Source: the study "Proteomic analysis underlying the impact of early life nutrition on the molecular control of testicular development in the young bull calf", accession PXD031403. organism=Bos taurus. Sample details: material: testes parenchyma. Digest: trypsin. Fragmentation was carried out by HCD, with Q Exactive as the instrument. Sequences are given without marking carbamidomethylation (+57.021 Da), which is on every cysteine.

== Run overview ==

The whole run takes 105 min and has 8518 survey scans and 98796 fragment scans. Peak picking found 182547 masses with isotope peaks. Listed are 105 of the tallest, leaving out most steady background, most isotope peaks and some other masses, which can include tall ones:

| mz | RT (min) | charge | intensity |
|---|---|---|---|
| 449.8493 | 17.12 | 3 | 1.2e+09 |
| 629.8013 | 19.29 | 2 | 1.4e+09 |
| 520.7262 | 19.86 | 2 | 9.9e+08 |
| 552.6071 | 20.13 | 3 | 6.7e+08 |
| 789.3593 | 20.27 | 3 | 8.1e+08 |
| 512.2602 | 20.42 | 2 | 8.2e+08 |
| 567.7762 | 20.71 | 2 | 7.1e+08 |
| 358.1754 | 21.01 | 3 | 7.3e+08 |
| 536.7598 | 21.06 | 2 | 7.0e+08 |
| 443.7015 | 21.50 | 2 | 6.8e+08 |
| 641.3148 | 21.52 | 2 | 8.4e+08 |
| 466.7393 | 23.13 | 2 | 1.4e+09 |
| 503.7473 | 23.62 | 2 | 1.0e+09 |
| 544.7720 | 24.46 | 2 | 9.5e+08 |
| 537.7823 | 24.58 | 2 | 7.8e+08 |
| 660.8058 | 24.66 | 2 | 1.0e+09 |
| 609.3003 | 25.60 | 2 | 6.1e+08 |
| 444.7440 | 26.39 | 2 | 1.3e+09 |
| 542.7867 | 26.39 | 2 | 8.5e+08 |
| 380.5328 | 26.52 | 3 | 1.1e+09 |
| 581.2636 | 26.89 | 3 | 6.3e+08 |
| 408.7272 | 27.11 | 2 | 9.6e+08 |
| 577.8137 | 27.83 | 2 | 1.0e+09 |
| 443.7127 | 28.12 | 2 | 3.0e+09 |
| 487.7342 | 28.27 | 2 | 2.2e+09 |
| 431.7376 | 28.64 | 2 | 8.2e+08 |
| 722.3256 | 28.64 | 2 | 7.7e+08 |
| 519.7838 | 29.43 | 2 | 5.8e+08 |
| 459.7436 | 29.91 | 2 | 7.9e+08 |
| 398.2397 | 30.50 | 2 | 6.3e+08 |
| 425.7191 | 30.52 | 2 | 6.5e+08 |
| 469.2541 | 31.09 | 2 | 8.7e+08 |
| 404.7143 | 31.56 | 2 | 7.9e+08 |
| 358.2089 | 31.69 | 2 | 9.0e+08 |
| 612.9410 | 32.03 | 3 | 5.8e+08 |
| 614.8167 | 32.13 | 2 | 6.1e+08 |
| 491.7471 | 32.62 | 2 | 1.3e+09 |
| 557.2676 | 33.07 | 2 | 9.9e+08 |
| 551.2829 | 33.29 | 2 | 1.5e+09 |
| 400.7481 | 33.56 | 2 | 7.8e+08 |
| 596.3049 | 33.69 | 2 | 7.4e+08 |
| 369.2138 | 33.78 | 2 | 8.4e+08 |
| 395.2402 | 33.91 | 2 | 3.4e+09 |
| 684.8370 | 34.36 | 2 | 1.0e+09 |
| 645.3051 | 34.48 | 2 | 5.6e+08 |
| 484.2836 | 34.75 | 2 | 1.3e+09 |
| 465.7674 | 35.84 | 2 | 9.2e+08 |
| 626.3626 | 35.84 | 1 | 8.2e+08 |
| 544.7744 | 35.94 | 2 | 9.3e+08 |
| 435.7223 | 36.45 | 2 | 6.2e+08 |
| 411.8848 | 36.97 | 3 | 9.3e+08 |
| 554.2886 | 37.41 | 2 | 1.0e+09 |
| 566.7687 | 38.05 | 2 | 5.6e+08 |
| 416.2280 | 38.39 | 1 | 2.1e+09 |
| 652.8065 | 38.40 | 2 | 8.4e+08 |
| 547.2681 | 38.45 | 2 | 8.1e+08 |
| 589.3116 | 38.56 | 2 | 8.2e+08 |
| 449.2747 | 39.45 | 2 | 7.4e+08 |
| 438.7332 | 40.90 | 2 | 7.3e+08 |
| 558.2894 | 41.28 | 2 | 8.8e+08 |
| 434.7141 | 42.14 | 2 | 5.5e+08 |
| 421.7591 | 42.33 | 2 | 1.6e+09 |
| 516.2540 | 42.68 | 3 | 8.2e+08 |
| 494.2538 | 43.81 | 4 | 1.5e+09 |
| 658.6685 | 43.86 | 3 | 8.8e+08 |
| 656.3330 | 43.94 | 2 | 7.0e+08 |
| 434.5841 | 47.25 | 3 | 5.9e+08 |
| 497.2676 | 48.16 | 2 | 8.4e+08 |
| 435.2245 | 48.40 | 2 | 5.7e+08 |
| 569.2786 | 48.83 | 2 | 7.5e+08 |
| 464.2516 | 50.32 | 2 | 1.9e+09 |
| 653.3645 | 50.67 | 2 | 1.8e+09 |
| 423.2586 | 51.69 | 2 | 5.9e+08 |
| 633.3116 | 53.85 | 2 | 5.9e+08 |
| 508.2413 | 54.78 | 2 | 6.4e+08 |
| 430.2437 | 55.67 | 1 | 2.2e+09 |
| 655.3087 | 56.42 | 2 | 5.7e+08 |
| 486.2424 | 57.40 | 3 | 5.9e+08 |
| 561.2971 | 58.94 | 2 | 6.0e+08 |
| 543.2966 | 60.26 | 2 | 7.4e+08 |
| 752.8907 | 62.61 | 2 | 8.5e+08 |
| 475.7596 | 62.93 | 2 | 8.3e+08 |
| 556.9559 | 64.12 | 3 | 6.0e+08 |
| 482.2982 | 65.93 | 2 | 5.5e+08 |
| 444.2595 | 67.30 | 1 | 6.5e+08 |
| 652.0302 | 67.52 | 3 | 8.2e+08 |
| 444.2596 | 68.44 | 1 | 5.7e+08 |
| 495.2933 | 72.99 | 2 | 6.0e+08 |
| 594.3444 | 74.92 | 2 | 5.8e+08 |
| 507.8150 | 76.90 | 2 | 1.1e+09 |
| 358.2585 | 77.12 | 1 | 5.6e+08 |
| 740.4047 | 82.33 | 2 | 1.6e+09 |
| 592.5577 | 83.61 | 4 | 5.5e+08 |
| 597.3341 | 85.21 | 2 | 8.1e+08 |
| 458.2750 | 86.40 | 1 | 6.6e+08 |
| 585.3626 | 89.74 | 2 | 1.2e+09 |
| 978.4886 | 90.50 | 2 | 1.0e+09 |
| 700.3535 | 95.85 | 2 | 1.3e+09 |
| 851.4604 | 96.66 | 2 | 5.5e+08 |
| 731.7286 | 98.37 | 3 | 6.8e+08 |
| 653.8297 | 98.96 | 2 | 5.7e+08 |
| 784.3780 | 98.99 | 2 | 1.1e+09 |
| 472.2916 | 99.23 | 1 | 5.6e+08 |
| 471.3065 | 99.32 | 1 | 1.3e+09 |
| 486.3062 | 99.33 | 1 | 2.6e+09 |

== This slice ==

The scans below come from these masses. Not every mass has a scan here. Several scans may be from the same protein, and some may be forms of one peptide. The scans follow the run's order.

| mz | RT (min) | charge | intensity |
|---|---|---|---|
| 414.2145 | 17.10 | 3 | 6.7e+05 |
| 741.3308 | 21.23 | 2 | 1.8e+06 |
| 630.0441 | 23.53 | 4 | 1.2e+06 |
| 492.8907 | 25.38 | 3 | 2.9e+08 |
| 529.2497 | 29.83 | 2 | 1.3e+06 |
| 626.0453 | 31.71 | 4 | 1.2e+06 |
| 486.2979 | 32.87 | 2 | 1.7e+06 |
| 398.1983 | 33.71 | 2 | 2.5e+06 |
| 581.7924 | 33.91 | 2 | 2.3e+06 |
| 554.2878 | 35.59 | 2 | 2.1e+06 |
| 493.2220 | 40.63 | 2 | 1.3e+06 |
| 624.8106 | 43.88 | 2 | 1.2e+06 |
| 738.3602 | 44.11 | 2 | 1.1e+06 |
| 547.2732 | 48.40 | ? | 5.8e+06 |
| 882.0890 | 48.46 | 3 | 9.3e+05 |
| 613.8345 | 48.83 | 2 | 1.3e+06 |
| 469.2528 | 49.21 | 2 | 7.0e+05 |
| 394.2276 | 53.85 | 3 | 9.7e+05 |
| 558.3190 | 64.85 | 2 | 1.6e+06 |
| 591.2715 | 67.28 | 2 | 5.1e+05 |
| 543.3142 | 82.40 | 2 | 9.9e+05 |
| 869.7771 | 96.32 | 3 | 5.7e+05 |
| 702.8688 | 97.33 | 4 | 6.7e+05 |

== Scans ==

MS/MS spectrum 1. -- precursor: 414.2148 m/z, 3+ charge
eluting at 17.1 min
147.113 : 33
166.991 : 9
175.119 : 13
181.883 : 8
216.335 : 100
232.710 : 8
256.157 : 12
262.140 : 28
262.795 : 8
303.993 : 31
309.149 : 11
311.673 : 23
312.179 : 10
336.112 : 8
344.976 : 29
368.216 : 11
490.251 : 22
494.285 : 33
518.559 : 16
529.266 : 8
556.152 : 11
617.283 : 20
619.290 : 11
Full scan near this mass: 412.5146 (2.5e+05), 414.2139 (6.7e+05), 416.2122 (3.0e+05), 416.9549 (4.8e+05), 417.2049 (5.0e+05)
Putative peptide: TRVHQLEDDK
Estimated probability: 99%
From: Thyroid hormone receptor interactor 11 (TRIP11, A0A3Q1MQ84)
Assignments: y1 at 147.11, y2 at 262.14, y5 at 619.29, b4 at 494.29, b5^2 at 311.67, b6^2 at 368.22, b8^2 at 490.25

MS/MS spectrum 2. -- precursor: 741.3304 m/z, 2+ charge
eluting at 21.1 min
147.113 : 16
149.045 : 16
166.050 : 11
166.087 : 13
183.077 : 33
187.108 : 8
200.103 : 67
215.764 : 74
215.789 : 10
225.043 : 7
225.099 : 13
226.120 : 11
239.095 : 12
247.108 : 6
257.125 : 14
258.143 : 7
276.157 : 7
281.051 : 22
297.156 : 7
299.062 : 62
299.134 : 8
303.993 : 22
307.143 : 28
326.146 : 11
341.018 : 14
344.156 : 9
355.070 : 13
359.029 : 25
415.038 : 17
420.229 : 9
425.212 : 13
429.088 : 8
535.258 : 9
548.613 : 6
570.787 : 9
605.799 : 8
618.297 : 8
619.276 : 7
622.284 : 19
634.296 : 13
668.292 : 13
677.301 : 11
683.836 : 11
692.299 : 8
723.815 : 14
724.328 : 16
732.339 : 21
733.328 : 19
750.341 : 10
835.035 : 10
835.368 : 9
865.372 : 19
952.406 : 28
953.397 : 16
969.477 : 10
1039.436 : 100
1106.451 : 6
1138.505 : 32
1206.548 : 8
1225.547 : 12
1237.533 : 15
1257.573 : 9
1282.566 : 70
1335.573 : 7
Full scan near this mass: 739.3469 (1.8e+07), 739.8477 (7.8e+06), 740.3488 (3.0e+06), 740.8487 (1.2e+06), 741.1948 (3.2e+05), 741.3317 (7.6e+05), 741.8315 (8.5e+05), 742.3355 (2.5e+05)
Putative peptide: AQGSVSSDQSDICK
Estimated probability: 99%
From: Thyroid hormone receptor interactor 11 (TRIP11, A0A3Q1MQ84)
Assignments: y1 at 147.11, y2 at 307.14, y3 at 420.23, y4 at 535.26, y5 at 622.28, y6 at 750.34, y7 at 865.37, y8 at 952.41, y9 at 1039.44, y10 at 1138.51, y11 at 1225.55, y12 at 1282.57, b2 at 200.10, b3 at 257.13, b4 at 344.16, y6-NH3 at 733.33, b2-NH3 at 183.08, b4-H2O at 326.15, b5-H2O at 425.21, int. SV at 187.11

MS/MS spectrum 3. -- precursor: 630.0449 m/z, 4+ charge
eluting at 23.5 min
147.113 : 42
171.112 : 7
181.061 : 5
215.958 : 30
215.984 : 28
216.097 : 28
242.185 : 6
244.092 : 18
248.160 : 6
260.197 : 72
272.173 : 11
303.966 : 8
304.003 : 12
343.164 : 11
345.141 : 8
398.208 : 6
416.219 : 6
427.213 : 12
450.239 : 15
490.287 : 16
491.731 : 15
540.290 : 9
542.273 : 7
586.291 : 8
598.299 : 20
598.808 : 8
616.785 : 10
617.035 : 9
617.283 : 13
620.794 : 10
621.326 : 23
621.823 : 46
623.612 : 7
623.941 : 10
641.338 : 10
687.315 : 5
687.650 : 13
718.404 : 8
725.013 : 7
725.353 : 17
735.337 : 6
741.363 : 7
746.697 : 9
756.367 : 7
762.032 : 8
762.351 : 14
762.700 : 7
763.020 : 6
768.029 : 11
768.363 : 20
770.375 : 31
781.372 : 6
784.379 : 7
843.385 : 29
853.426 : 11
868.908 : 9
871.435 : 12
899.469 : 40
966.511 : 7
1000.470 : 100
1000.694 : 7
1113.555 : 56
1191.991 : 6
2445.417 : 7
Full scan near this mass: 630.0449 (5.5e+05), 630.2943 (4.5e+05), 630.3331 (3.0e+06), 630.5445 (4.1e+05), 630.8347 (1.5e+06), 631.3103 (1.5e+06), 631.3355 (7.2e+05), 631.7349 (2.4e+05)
Putative peptide: SQEIDNHQHEM(+15.99)SVLQNAHQQK
Estimated probability: 90%
From: Thyroid hormone receptor interactor 11 (TRIP11, A0A3Q1MQ84)
Assignments: y1 at 147.11, y4 at 540.29, y7 at 853.43, y7^2 at 427.21, y8 at 966.51, y17^3 at 687.32, y18^3 at 725.01, y19^3 at 768.03, b2 at 216.10, b3 at 345.14, y19^3+i at 768.36

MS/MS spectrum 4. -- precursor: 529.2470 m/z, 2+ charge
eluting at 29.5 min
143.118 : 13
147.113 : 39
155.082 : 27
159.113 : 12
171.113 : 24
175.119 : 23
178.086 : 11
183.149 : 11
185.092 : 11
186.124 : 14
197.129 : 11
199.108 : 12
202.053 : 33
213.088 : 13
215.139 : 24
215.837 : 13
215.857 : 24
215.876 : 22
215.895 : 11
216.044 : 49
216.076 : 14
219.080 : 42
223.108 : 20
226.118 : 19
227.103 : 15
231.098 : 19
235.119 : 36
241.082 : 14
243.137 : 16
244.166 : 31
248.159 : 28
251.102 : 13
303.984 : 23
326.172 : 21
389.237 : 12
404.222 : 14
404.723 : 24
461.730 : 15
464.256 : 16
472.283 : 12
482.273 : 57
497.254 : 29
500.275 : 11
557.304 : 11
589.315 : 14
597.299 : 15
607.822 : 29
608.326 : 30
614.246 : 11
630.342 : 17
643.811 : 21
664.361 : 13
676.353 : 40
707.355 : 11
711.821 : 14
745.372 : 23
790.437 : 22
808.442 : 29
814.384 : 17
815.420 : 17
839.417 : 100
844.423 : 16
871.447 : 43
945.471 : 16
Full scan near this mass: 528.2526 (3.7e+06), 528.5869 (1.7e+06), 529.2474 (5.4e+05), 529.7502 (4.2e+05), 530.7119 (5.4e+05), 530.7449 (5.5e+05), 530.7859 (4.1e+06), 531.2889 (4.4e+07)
Putative peptide: AM(+15.99)YSAELEK
Estimated probability: 99%
From: Thyroid hormone receptor interactor 11 (TRIP11, A0A3Q1MQ84)
Assignments: y1 at 147.11, y3 at 389.24, y5 at 589.32, y6 at 676.35, y7 at 839.42, b2 at 219.08, y4-H2O at 500.28, b2-CH4SO at 155.08

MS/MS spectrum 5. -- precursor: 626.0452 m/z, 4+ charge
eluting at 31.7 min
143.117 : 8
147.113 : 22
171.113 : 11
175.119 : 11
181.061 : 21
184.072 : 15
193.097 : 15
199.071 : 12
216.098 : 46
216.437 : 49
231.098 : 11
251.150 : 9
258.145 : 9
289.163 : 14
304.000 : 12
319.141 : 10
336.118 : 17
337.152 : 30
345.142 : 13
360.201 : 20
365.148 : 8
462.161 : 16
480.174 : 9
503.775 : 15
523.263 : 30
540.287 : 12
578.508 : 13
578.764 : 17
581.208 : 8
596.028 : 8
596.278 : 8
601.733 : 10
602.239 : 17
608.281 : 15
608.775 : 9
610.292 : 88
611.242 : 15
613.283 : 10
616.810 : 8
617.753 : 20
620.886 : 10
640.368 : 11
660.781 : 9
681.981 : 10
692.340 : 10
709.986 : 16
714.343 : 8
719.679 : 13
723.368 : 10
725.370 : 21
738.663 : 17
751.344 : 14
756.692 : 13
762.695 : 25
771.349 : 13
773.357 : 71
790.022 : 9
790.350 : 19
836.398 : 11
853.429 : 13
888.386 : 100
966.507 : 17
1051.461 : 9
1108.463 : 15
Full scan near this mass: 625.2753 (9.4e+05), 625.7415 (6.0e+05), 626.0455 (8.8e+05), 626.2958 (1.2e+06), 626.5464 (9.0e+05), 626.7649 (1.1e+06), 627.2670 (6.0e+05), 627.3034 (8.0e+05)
Relative to scan 3, the neutral mass is about 16.00 Da lighter. The peaks in common include scan 3's b2, b3, y1, y4, y7 and y8. Moved by the same mass, divided by the ion's charge: scan 3's y17^3 to 681.98, y18^3 to 719.68, y19^3 to 762.70.
Putative peptide: SQEIDNHQHEMSVLQNAHQQK
Estimated probability: 90%
From: Thyroid hormone receptor interactor 11 (TRIP11, A0A3Q1MQ84)
Assignments: y1 at 147.11, y4 at 540.29, y6 at 725.37, y7 at 853.43, y8 at 966.51, y17^3 at 681.98, y18^3 at 719.68, y19^3 at 762.70, b2 at 216.10, b3 at 345.14, y2-NH3 at 258.15, y4-NH3 at 523.26, y7-NH3 at 836.40, b2-NH3 at 199.07

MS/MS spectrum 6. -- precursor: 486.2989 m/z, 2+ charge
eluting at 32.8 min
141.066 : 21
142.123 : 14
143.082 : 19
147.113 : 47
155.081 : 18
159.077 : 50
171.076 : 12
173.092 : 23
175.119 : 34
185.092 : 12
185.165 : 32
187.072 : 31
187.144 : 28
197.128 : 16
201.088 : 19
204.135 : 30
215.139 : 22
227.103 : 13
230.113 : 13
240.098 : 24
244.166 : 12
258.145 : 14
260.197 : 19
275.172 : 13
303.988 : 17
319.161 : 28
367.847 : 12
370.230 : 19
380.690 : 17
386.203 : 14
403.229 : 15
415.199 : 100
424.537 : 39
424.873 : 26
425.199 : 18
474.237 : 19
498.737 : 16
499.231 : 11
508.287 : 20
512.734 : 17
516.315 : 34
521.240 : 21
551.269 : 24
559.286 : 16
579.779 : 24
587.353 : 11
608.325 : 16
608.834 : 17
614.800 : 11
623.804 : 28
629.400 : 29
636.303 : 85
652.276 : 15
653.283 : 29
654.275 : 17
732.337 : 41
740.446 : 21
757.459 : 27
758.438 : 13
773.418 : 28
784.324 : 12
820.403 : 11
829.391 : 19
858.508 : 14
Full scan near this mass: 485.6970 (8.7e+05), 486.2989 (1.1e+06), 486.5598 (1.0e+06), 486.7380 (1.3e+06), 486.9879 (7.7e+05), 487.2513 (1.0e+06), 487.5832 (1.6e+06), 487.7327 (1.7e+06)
Putative peptide: LTQIIQQK
Estimated probability: 98%
From: Thyroid hormone receptor interactor 11 (TRIP11, A0A3Q1MQ84)
Assignments: y1 at 147.11, y2 at 275.17, y3 at 403.23, y4 at 516.32, y5 at 629.40, y6 at 757.46, y7 at 858.51, b2 at 215.14, y2-NH3 at 258.15, y3-NH3 at 386.20, b2-H2O at 197.13, a2 at 187.14

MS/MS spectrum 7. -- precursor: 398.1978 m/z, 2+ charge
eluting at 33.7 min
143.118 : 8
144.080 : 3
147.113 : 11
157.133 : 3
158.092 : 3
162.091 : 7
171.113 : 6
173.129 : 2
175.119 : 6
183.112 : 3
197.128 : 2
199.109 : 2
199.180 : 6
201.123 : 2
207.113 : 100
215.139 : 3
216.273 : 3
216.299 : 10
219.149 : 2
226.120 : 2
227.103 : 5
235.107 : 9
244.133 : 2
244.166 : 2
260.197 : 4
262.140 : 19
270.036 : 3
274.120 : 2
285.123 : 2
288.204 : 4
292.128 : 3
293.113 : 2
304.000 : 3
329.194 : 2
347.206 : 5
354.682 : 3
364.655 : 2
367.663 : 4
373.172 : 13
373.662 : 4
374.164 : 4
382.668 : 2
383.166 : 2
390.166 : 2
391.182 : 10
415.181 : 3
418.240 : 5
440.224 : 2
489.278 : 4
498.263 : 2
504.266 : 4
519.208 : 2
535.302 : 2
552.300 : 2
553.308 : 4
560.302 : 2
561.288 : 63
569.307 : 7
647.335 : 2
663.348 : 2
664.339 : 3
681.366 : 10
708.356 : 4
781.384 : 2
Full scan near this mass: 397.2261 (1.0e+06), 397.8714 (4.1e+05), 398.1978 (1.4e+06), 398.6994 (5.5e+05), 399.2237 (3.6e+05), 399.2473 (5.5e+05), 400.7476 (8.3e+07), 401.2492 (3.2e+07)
Putative peptide: SFGIEDK
Estimated probability: 99%
From: DNA repair protein RAD50 (RAD50, G3X6W2)
Assignments: y1 at 147.11, y2 at 262.14, y3 at 391.18, y4 at 504.27, y5 at 561.29, y6 at 708.36, y6^2 at 354.68, b2 at 235.11, b3 at 292.13, y2-H2O at 244.13, y3-H2O at 373.17, b3-H2O at 274.12, a2 at 207.11, int. GI-CO at 143.12, int. GI at 171.11, int. GIED at 415.18

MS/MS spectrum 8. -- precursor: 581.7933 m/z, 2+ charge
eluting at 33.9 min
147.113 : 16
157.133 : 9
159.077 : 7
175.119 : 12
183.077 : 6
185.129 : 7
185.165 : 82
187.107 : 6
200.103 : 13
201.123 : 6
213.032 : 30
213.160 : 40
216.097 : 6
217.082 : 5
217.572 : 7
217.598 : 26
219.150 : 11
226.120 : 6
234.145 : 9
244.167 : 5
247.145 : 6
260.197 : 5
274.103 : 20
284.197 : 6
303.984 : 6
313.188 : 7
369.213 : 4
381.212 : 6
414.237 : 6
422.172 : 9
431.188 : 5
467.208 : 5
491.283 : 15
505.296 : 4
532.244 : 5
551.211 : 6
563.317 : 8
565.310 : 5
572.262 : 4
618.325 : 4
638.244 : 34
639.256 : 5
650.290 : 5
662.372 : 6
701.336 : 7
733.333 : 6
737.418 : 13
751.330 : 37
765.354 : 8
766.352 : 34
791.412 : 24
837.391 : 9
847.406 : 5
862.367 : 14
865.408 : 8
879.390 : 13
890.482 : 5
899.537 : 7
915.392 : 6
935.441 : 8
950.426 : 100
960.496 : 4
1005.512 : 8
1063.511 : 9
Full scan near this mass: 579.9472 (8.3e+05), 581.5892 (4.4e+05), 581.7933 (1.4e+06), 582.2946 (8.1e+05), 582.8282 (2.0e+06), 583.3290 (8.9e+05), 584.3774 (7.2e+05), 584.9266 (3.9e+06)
Putative peptide: VIAQLSECDK
Estimated probability: 99%
From: DNA repair protein RAD50 (RAD50, G3X6W2)
Assignments: y1 at 147.11, y3 at 422.17, y4 at 551.21, y5 at 638.24, y6 at 751.33, y7 at 879.39, y8 at 950.43, y9 at 1063.51, b2 at 213.16, b3 at 284.20, y7-NH3 at 862.37, y7-H2O^2 at 431.19, y8-NH3^2 at 467.21, a2 at 185.17, int. IA-CO at 157.13, int. IA at 185.13, int. AQ at 200.10, int. LS at 201.12, int. SE at 217.08, int. IAQ at 313.19

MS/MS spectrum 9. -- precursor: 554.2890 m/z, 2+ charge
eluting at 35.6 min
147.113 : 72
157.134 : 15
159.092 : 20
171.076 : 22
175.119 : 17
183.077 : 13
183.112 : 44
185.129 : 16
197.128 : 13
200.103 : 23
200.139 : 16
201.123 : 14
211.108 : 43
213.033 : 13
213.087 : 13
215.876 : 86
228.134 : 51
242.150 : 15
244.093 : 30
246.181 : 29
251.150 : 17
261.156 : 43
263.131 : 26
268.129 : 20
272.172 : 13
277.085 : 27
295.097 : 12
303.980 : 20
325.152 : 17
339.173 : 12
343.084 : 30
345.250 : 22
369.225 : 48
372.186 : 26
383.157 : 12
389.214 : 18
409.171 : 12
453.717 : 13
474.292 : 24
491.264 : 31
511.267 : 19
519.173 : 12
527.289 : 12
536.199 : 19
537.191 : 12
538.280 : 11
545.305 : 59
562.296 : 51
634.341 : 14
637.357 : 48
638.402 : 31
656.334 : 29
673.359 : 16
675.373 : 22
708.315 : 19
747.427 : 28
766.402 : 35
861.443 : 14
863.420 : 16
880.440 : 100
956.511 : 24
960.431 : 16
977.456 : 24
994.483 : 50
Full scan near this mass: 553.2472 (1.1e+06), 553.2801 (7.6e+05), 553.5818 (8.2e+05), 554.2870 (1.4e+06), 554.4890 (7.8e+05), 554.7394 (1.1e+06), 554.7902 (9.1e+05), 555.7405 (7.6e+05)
Putative peptide: LNNEYEVVK
Estimated probability: 99%
From: Thyroid hormone receptor interactor 11 (TRIP11, A0A3Q1MQ84)
Assignments: y1 at 147.11, y2 at 246.18, y3 at 345.25, y4 at 474.29, y5 at 637.36, y6 at 766.40, y7 at 880.44, y8 at 994.48, b2 at 228.13, y7-NH3 at 863.42, y8-NH3 at 977.46, b2-NH3 at 211.11, b3-NH3 at 325.15, a2 at 200.14, int. NEYE at 536.20

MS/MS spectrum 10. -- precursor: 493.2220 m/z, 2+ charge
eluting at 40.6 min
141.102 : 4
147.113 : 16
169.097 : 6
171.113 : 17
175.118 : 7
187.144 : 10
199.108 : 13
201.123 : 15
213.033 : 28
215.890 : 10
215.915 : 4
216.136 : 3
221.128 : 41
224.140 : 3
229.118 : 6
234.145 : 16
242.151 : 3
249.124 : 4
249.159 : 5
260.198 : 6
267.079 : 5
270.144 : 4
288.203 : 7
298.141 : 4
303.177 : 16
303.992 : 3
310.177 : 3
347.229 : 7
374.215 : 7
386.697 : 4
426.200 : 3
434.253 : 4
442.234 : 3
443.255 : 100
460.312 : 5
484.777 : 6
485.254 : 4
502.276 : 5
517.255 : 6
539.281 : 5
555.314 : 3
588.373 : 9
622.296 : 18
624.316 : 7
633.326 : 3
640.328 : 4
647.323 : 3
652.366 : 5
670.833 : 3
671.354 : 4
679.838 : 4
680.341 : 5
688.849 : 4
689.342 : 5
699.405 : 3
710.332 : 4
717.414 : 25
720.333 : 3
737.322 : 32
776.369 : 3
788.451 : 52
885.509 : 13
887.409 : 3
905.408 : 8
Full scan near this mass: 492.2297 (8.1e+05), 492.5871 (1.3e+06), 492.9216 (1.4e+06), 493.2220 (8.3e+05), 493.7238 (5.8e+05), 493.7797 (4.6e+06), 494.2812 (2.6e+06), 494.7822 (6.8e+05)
Putative peptide: TFDGFDQR
Estimated probability: 95%
From: Hyaluronan binding protein 4 (HABP4, A2VDN1)
Assignments: y1 at 175.12, y2 at 303.18, y5 at 622.30, y6 at 737.32, b2 at 249.12, a2 at 221.13
Probable co-eluting peptide: TPAEQLLSK (2+, m/z 493.78): y1 at 147.11, b2 at 199.11, y2 at 234.15, b3 at 270.14, y3 at 347.23, y4 at 460.31, y5 at 588.37, b6 at 640.33, y6 at 717.41, y7 at 788.45, y8 at 885.51

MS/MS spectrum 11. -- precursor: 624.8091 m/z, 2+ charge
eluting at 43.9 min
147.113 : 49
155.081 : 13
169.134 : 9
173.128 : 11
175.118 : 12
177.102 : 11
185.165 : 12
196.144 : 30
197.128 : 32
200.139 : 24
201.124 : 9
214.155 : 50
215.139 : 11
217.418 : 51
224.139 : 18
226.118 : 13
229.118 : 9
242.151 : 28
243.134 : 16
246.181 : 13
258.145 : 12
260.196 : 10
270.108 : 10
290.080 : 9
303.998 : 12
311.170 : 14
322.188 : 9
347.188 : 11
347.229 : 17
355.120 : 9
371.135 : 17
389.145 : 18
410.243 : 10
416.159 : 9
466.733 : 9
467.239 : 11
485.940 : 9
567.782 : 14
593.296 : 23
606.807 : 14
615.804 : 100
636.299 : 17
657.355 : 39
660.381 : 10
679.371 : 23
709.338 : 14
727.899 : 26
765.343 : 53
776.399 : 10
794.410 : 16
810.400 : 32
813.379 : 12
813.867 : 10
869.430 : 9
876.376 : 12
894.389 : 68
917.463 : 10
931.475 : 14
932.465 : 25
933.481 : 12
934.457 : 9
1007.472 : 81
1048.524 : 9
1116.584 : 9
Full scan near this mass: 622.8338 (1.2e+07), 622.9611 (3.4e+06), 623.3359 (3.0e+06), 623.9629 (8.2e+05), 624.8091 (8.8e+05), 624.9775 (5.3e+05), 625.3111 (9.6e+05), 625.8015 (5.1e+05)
Putative peptide: QILEECESLK
Estimated probability: 99%
From: Thyroid hormone receptor interactor 11 (TRIP11, A0A3Q1MQ84)
Assignments: y1 at 147.11, y2 at 260.20, y3 at 347.23, y5 at 636.30, y6 at 765.34, y7 at 894.39, y8 at 1007.47, b2 at 242.15, y7-H2O at 876.38, b2-H2O at 224.14, a2 at 214.16, precursor-H2O^2 at 615.80

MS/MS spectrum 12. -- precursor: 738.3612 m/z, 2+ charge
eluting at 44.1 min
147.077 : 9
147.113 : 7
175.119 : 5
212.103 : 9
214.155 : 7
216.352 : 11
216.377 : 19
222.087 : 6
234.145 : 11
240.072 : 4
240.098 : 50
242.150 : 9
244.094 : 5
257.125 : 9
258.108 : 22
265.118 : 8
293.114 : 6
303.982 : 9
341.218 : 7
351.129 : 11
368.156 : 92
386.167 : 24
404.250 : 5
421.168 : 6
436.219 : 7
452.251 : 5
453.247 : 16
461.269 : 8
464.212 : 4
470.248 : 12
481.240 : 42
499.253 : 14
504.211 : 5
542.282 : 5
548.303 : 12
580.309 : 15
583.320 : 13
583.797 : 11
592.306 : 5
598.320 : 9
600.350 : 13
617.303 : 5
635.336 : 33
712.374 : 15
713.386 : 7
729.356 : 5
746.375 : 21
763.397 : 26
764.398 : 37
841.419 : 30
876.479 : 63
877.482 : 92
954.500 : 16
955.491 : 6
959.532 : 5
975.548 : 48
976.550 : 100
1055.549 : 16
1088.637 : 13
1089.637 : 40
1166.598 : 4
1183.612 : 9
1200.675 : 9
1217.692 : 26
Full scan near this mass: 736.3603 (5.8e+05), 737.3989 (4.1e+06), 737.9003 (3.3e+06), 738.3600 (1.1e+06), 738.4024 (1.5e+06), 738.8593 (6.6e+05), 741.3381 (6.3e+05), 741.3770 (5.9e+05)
Putative peptide: YEQTIEELSHAR
Estimated probability: 90%
From: Thyroid hormone receptor interactor 11 (TRIP11, A0A3Q1MQ84)
Assignments: y1 at 175.12, y4 at 470.25, y6 at 712.37, y7 at 841.42, y8 at 954.50, y9 at 1055.55, y10 at 1183.61, y10^2 at 592.31, b2 at 293.11, b3 at 421.17, y10-NH3^2 at 583.80, b4-H2O at 504.21, a2 at 265.12, precursor-H2O^2 at 729.36
Probable co-eluting peptide: EQQIVIQSSGGLSK (2+, m/z 737.40): y1 at 147.11, y2 at 234.15, b2 at 258.11, b3 at 386.17, y4 at 404.25, y5 at 461.27, b4 at 499.25, y6 at 548.30, b5 at 598.32, y7 at 635.34, y8 at 763.40, y9 at 876.48, y10 at 975.55, y11 at 1088.64

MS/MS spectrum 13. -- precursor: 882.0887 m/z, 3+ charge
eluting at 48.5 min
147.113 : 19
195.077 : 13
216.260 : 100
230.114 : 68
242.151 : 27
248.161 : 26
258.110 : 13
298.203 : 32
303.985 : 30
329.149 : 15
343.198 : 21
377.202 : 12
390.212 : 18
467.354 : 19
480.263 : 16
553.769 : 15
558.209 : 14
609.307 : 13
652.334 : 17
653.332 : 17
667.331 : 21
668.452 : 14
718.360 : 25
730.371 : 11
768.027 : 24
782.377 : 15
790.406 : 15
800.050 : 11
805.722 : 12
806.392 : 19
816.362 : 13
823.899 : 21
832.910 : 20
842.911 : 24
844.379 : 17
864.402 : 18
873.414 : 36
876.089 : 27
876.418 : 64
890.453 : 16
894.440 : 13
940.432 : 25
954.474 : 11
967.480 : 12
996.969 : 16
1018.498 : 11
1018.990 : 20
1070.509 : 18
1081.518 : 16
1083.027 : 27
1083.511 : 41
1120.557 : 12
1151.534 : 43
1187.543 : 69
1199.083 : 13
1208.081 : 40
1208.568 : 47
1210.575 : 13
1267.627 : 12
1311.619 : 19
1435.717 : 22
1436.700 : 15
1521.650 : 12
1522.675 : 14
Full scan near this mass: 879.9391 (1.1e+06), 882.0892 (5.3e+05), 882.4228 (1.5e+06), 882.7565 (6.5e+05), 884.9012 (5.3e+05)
Putative peptide: TQLHEERPDVQTENSDIFQETK
Estimated probability: 99%
From: Thyroid hormone receptor interactor 11 (TRIP11, A0A3Q1MQ84)
Assignments: y1 at 147.11, y2 at 248.16, y3 at 377.20, y5 at 652.33, y8 at 967.48, y9 at 1081.52, y10 at 1210.58, y11 at 1311.62, y17^2 at 1018.50, y19^2 at 1151.53, y19^3 at 768.03, y20^2 at 1208.08, y20^3 at 805.72, b2 at 230.11, b3 at 343.20, b4 at 480.26, b5 at 609.31, b7 at 894.44, b9^2 at 553.77, b11^2 at 667.33, b13^2 at 782.38, b16^2 at 940.43, b17^2 at 996.97, b18^2 at 1070.51, y20-H2O^2 at 1199.08, precursor-H2O^3 at 876.09, precursor-NH3^3 at 876.42

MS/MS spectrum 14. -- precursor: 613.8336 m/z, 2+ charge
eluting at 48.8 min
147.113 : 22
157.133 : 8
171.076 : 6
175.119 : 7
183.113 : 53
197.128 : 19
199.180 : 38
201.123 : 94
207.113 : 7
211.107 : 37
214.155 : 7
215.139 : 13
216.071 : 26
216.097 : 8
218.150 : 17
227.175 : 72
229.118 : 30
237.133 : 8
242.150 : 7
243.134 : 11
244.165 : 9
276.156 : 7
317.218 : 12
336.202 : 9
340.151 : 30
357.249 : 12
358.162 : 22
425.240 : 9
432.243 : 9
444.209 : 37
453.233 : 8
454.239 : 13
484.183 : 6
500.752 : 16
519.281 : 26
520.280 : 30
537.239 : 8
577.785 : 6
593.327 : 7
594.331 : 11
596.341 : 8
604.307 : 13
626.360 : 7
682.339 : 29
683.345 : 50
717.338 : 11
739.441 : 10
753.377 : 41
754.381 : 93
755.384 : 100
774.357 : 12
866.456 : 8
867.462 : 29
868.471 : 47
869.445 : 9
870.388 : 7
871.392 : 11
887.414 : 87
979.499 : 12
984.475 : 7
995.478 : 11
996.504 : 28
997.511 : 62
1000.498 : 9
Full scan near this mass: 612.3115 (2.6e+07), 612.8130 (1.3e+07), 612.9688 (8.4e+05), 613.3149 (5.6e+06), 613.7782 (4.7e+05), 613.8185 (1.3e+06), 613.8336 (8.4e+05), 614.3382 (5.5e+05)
Putative peptide: unidentified
Several fragments fit a peptide of similar m/z: EVEIAYSDVAK (2+, m/z 612.31): y1 at 147.11, y2 at 218.15, b2 at 229.12, y3 at 317.22, b3 at 358.16, y4 at 432.24, y5 at 519.28, y6 at 682.34, y7 at 753.38, y8 at 866.46

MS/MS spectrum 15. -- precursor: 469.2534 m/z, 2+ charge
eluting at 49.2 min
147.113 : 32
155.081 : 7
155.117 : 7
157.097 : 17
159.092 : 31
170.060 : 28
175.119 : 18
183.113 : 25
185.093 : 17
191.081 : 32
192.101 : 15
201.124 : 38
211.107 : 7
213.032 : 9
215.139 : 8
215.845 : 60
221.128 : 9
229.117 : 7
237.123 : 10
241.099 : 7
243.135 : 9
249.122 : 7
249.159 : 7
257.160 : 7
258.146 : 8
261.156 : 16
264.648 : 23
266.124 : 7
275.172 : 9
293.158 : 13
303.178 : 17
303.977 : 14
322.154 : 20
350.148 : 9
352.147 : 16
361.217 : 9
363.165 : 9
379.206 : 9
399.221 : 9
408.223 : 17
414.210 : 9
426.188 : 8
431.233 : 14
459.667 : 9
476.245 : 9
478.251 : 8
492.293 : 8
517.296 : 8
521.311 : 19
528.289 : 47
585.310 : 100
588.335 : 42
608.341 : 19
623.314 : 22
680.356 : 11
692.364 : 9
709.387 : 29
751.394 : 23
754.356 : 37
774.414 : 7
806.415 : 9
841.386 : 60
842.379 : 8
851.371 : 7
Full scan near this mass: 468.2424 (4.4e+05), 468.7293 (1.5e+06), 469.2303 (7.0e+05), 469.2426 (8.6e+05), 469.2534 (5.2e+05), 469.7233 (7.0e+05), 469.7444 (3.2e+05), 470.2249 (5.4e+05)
Putative peptide: EVTSLFNK
Estimated probability: 99%
From: Testis development related protein (TDRP, A0AAA9TVJ2)
Assignments: y1 at 147.11, y2 at 261.16, y3 at 408.22, y4 at 521.31, y5 at 608.34, y6 at 709.39, b2 at 229.12, y6-NH3 at 692.36, b2-H2O at 211.11, a2 at 201.12

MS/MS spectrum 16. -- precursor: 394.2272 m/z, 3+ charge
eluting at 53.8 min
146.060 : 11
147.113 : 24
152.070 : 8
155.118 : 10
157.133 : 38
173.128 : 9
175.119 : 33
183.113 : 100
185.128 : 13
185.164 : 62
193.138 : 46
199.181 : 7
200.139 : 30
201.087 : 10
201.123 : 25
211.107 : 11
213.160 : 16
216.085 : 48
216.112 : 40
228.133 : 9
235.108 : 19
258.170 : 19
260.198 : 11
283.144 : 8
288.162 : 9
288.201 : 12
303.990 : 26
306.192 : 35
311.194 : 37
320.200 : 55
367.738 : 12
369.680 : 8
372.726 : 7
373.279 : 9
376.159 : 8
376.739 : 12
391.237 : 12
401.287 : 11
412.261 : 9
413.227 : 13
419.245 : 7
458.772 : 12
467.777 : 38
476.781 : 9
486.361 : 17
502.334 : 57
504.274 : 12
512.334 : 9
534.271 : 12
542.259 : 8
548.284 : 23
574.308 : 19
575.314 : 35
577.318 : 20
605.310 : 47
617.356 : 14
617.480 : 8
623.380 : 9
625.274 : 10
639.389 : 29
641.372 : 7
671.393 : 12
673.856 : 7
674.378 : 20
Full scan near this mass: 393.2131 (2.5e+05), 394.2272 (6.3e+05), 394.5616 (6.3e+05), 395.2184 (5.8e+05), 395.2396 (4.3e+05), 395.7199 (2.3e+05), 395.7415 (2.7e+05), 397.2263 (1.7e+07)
Putative peptide: EVEAIHTILR
Estimated probability: 99%
From: Thyroid hormone receptor interactor 11 (TRIP11, A0A3Q1MQ84)
Assignments: y1 at 175.12, y2 at 288.20, y3 at 401.29, y4 at 502.33, y5 at 639.39, y5^2 at 320.20, y6^2 at 376.74, y7^2 at 412.26, y8^2 at 476.78, y5-H2O^2 at 311.19, y6-H2O^2 at 367.74, y8-H2O^2 at 467.78, b2-H2O at 211.11, a2 at 201.12

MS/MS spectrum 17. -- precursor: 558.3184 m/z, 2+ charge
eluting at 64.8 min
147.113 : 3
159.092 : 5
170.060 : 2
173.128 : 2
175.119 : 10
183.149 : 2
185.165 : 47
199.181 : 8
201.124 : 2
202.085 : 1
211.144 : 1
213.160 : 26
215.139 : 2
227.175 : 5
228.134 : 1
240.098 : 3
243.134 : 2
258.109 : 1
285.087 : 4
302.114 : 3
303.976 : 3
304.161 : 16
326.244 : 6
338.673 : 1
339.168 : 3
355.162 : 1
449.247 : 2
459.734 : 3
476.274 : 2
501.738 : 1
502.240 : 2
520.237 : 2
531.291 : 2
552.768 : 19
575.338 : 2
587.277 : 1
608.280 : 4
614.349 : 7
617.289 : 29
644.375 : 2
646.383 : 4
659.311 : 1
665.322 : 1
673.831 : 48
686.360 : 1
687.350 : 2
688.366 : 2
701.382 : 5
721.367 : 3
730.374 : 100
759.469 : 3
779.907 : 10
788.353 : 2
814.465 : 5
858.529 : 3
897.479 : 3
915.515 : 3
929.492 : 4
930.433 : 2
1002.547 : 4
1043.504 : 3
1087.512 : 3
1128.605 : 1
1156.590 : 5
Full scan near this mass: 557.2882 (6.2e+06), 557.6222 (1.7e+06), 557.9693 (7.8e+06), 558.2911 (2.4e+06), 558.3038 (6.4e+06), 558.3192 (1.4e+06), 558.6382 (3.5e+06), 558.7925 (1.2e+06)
Putative peptide: EQVLAVLSEK
Estimated probability: 90%
From: Thyroid hormone receptor interactor 11 (TRIP11, A0A3Q1MQ84)
Assignments: y1 at 147.11, y4 at 476.27, y5 at 575.34, y6 at 646.38, y7 at 759.47, y8 at 858.53, b2 at 258.11, b2-H2O at 240.10, b3-H2O at 339.17

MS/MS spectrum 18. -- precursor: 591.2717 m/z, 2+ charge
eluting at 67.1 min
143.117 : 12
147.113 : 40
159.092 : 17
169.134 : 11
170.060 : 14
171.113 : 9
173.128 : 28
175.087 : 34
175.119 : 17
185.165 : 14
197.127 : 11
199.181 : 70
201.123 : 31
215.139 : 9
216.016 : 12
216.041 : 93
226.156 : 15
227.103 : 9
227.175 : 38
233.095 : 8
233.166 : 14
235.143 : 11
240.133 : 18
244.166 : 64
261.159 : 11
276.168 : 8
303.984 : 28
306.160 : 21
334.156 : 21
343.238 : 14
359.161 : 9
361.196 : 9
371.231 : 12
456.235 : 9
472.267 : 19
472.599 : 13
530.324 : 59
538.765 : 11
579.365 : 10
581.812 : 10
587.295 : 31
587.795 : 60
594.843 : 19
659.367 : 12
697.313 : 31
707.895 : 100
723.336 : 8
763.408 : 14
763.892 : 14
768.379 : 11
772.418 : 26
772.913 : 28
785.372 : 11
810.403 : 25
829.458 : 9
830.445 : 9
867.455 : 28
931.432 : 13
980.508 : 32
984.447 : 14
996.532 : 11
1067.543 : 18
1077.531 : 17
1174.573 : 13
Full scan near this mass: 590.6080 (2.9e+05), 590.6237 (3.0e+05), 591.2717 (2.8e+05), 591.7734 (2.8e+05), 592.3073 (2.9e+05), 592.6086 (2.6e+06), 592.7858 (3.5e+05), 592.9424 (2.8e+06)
Putative peptide: not identified

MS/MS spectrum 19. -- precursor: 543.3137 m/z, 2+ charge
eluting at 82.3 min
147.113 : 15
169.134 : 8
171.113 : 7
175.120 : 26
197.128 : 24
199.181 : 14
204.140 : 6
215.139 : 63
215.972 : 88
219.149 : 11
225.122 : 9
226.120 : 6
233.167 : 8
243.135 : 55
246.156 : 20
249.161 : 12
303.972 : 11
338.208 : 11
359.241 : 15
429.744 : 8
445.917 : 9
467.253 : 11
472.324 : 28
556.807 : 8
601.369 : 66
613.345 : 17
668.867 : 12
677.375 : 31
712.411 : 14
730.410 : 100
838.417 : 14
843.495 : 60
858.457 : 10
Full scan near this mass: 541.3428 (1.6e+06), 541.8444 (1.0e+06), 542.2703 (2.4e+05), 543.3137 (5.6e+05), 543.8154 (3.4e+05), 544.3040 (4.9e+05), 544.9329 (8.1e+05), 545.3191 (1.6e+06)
Putative peptide: ELIEELIAR
Estimated probability: 99%
From: NOP14 nucleolar protein (NOP14, F6RNL0)
Assignments: y1 at 175.12, y2 at 246.16, y3 at 359.24, y4 at 472.32, y5 at 601.37, y6 at 730.41, y7 at 843.50, b2 at 243.14, b2-H2O at 225.12, b3-H2O at 338.21, b4-H2O at 467.25, a2 at 215.14

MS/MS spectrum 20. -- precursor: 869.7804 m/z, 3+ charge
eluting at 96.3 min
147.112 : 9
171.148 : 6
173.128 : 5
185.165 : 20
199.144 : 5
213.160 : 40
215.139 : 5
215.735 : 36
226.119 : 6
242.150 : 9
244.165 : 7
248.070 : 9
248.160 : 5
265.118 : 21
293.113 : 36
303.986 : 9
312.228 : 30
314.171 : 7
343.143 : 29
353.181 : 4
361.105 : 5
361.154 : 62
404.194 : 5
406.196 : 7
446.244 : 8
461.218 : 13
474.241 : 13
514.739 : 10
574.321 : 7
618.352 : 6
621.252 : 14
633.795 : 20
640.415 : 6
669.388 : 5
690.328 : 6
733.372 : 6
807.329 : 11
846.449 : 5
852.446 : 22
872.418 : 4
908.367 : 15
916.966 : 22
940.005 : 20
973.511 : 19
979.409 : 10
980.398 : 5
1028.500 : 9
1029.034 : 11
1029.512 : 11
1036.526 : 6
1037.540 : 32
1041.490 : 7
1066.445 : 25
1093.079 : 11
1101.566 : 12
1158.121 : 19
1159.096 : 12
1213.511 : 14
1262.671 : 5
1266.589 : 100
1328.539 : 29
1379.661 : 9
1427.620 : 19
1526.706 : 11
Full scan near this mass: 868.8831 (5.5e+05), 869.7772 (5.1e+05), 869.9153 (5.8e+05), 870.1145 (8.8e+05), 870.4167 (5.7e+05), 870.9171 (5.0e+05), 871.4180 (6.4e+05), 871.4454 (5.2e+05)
Putative peptide: YELQQLEGSSDRILELDQELTK
Estimated probability: 99%
From: DNA repair protein RAD50 (RAD50, G3X6W2)
Assignments: y1 at 147.11, y2 at 248.16, y5 at 618.35, y6 at 733.37, y7 at 846.45, y15^2 at 852.45, y16^2 at 916.97, y17^2 at 973.51, y18^2 at 1037.54, y19^2 at 1101.57, y20^2 at 1158.12, b2 at 293.11, b3 at 406.20, y18-NH3^2 at 1029.03, b15-H2O^2 at 872.42, a2 at 265.12
Probable co-eluting peptide: CSLLPQDMMSYIGPK (2+, m/z 870.41): y2 at 244.17, b2 at 248.07, b3 at 361.15, b4 at 474.24, y11 at 1266.59, y12 at 1379.66

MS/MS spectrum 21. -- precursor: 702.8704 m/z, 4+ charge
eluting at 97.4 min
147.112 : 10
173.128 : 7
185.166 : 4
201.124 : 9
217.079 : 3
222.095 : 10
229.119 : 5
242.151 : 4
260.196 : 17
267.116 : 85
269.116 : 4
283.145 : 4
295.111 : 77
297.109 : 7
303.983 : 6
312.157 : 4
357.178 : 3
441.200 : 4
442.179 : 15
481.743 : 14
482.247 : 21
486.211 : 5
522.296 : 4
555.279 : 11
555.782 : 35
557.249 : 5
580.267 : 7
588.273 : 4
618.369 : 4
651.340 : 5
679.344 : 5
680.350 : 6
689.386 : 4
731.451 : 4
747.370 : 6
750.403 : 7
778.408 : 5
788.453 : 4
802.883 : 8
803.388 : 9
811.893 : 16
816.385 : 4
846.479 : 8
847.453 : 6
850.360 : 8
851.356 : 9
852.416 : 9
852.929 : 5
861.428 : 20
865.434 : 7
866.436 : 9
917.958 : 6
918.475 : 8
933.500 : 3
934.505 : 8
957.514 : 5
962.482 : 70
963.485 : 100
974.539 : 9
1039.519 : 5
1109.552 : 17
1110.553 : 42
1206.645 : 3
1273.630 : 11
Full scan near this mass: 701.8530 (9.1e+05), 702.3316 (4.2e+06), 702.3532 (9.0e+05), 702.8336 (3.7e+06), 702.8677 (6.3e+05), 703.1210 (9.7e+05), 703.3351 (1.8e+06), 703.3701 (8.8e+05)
Putative peptide: EVADEVTRPRPAGDEVLQDIQVMLK
Estimated probability: 90%
From: DNA replication licensing factor MCM5 (MCM5, Q0V8B7)
Assignments: y1 at 147.11, y2 at 260.20, y5 at 618.37, y6 at 731.45, y7 at 846.48, y8 at 974.54, b2 at 229.12, b14^2 at 747.37, b15^2 at 811.89, b16^2 at 861.43, b17^2 at 917.96, b19^2 at 1039.52, y8-NH3 at 957.51, b15-H2O^2 at 802.88, b15-NH3^2 at 803.39, b16-H2O^2 at 852.42, b16-NH3^2 at 852.93, a2 at 201.12
Probable co-eluting peptide: MYFPDVEFDIK (2+, m/z 702.33): b2 at 295.11, b3 at 442.18, y4 at 522.30, y5 at 651.34, y6 at 750.40, y7 at 865.43, y8 at 962.48, y9 at 1109.55

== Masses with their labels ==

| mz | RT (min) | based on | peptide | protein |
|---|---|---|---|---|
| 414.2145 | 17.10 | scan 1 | TRVHQLEDDK | TRIP11 |
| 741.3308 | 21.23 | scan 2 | AQGSVSSDQSDICK | TRIP11 |
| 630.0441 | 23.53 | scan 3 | SQEIDNHQHEM(+15.99)SVLQNAHQQK | TRIP11 |
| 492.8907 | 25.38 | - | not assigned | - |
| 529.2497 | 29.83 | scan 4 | AM(+15.99)YSAELEK | TRIP11 |
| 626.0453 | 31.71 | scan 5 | SQEIDNHQHEMSVLQNAHQQK | TRIP11 |
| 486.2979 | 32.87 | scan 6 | LTQIIQQK | TRIP11 |
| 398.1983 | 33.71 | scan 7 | SFGIEDK | RAD50 |
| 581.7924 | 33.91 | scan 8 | VIAQLSECDK | RAD50 |
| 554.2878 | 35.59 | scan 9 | LNNEYEVVK | TRIP11 |
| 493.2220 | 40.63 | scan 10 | TFDGFDQR | HABP4 |
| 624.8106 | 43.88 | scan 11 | QILEECESLK | TRIP11 |
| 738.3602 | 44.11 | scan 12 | YEQTIEELSHAR | TRIP11 |
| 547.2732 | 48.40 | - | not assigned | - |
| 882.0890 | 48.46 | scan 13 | TQLHEERPDVQTENSDIFQETK | TRIP11 |
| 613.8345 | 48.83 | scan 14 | not assigned | - |
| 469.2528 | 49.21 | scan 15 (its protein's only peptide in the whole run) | EVTSLFNK | TDRP (rests on one peptide) |
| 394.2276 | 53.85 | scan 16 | EVEAIHTILR | TRIP11 |
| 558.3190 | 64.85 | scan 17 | EQVLAVLSEK | TRIP11 |
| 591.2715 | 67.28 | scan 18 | not assigned | - |
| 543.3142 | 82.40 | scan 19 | ELIEELIAR | NOP14 |
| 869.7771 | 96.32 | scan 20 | YELQQLEGSSDRILELDQELTK | RAD50 |
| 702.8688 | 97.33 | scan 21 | EVADEVTRPRPAGDEVLQDIQVMLK | MCM5 |

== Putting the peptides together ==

- Scans 1, 2, 3, 4, 5, 6, 9, 11, 12, 13, 16 and 17: 11 peptides of Thyroid hormone receptor interactor 11 (TRIP11, A0A3Q1MQ84). These scans cover residues 55-64, 200-213, 226-246, 345-354, 447-455, 540-549, 738-749, 976-997, 1056-1063, 1098-1107 and 1685-1693 of its 1975 residues.
- Scans 7, 8 and 20: 3 peptides of DNA repair protein RAD50 (RAD50, G3X6W2). These scans cover residues 14-20, 462-483 and 983-992 of its 1312 residues.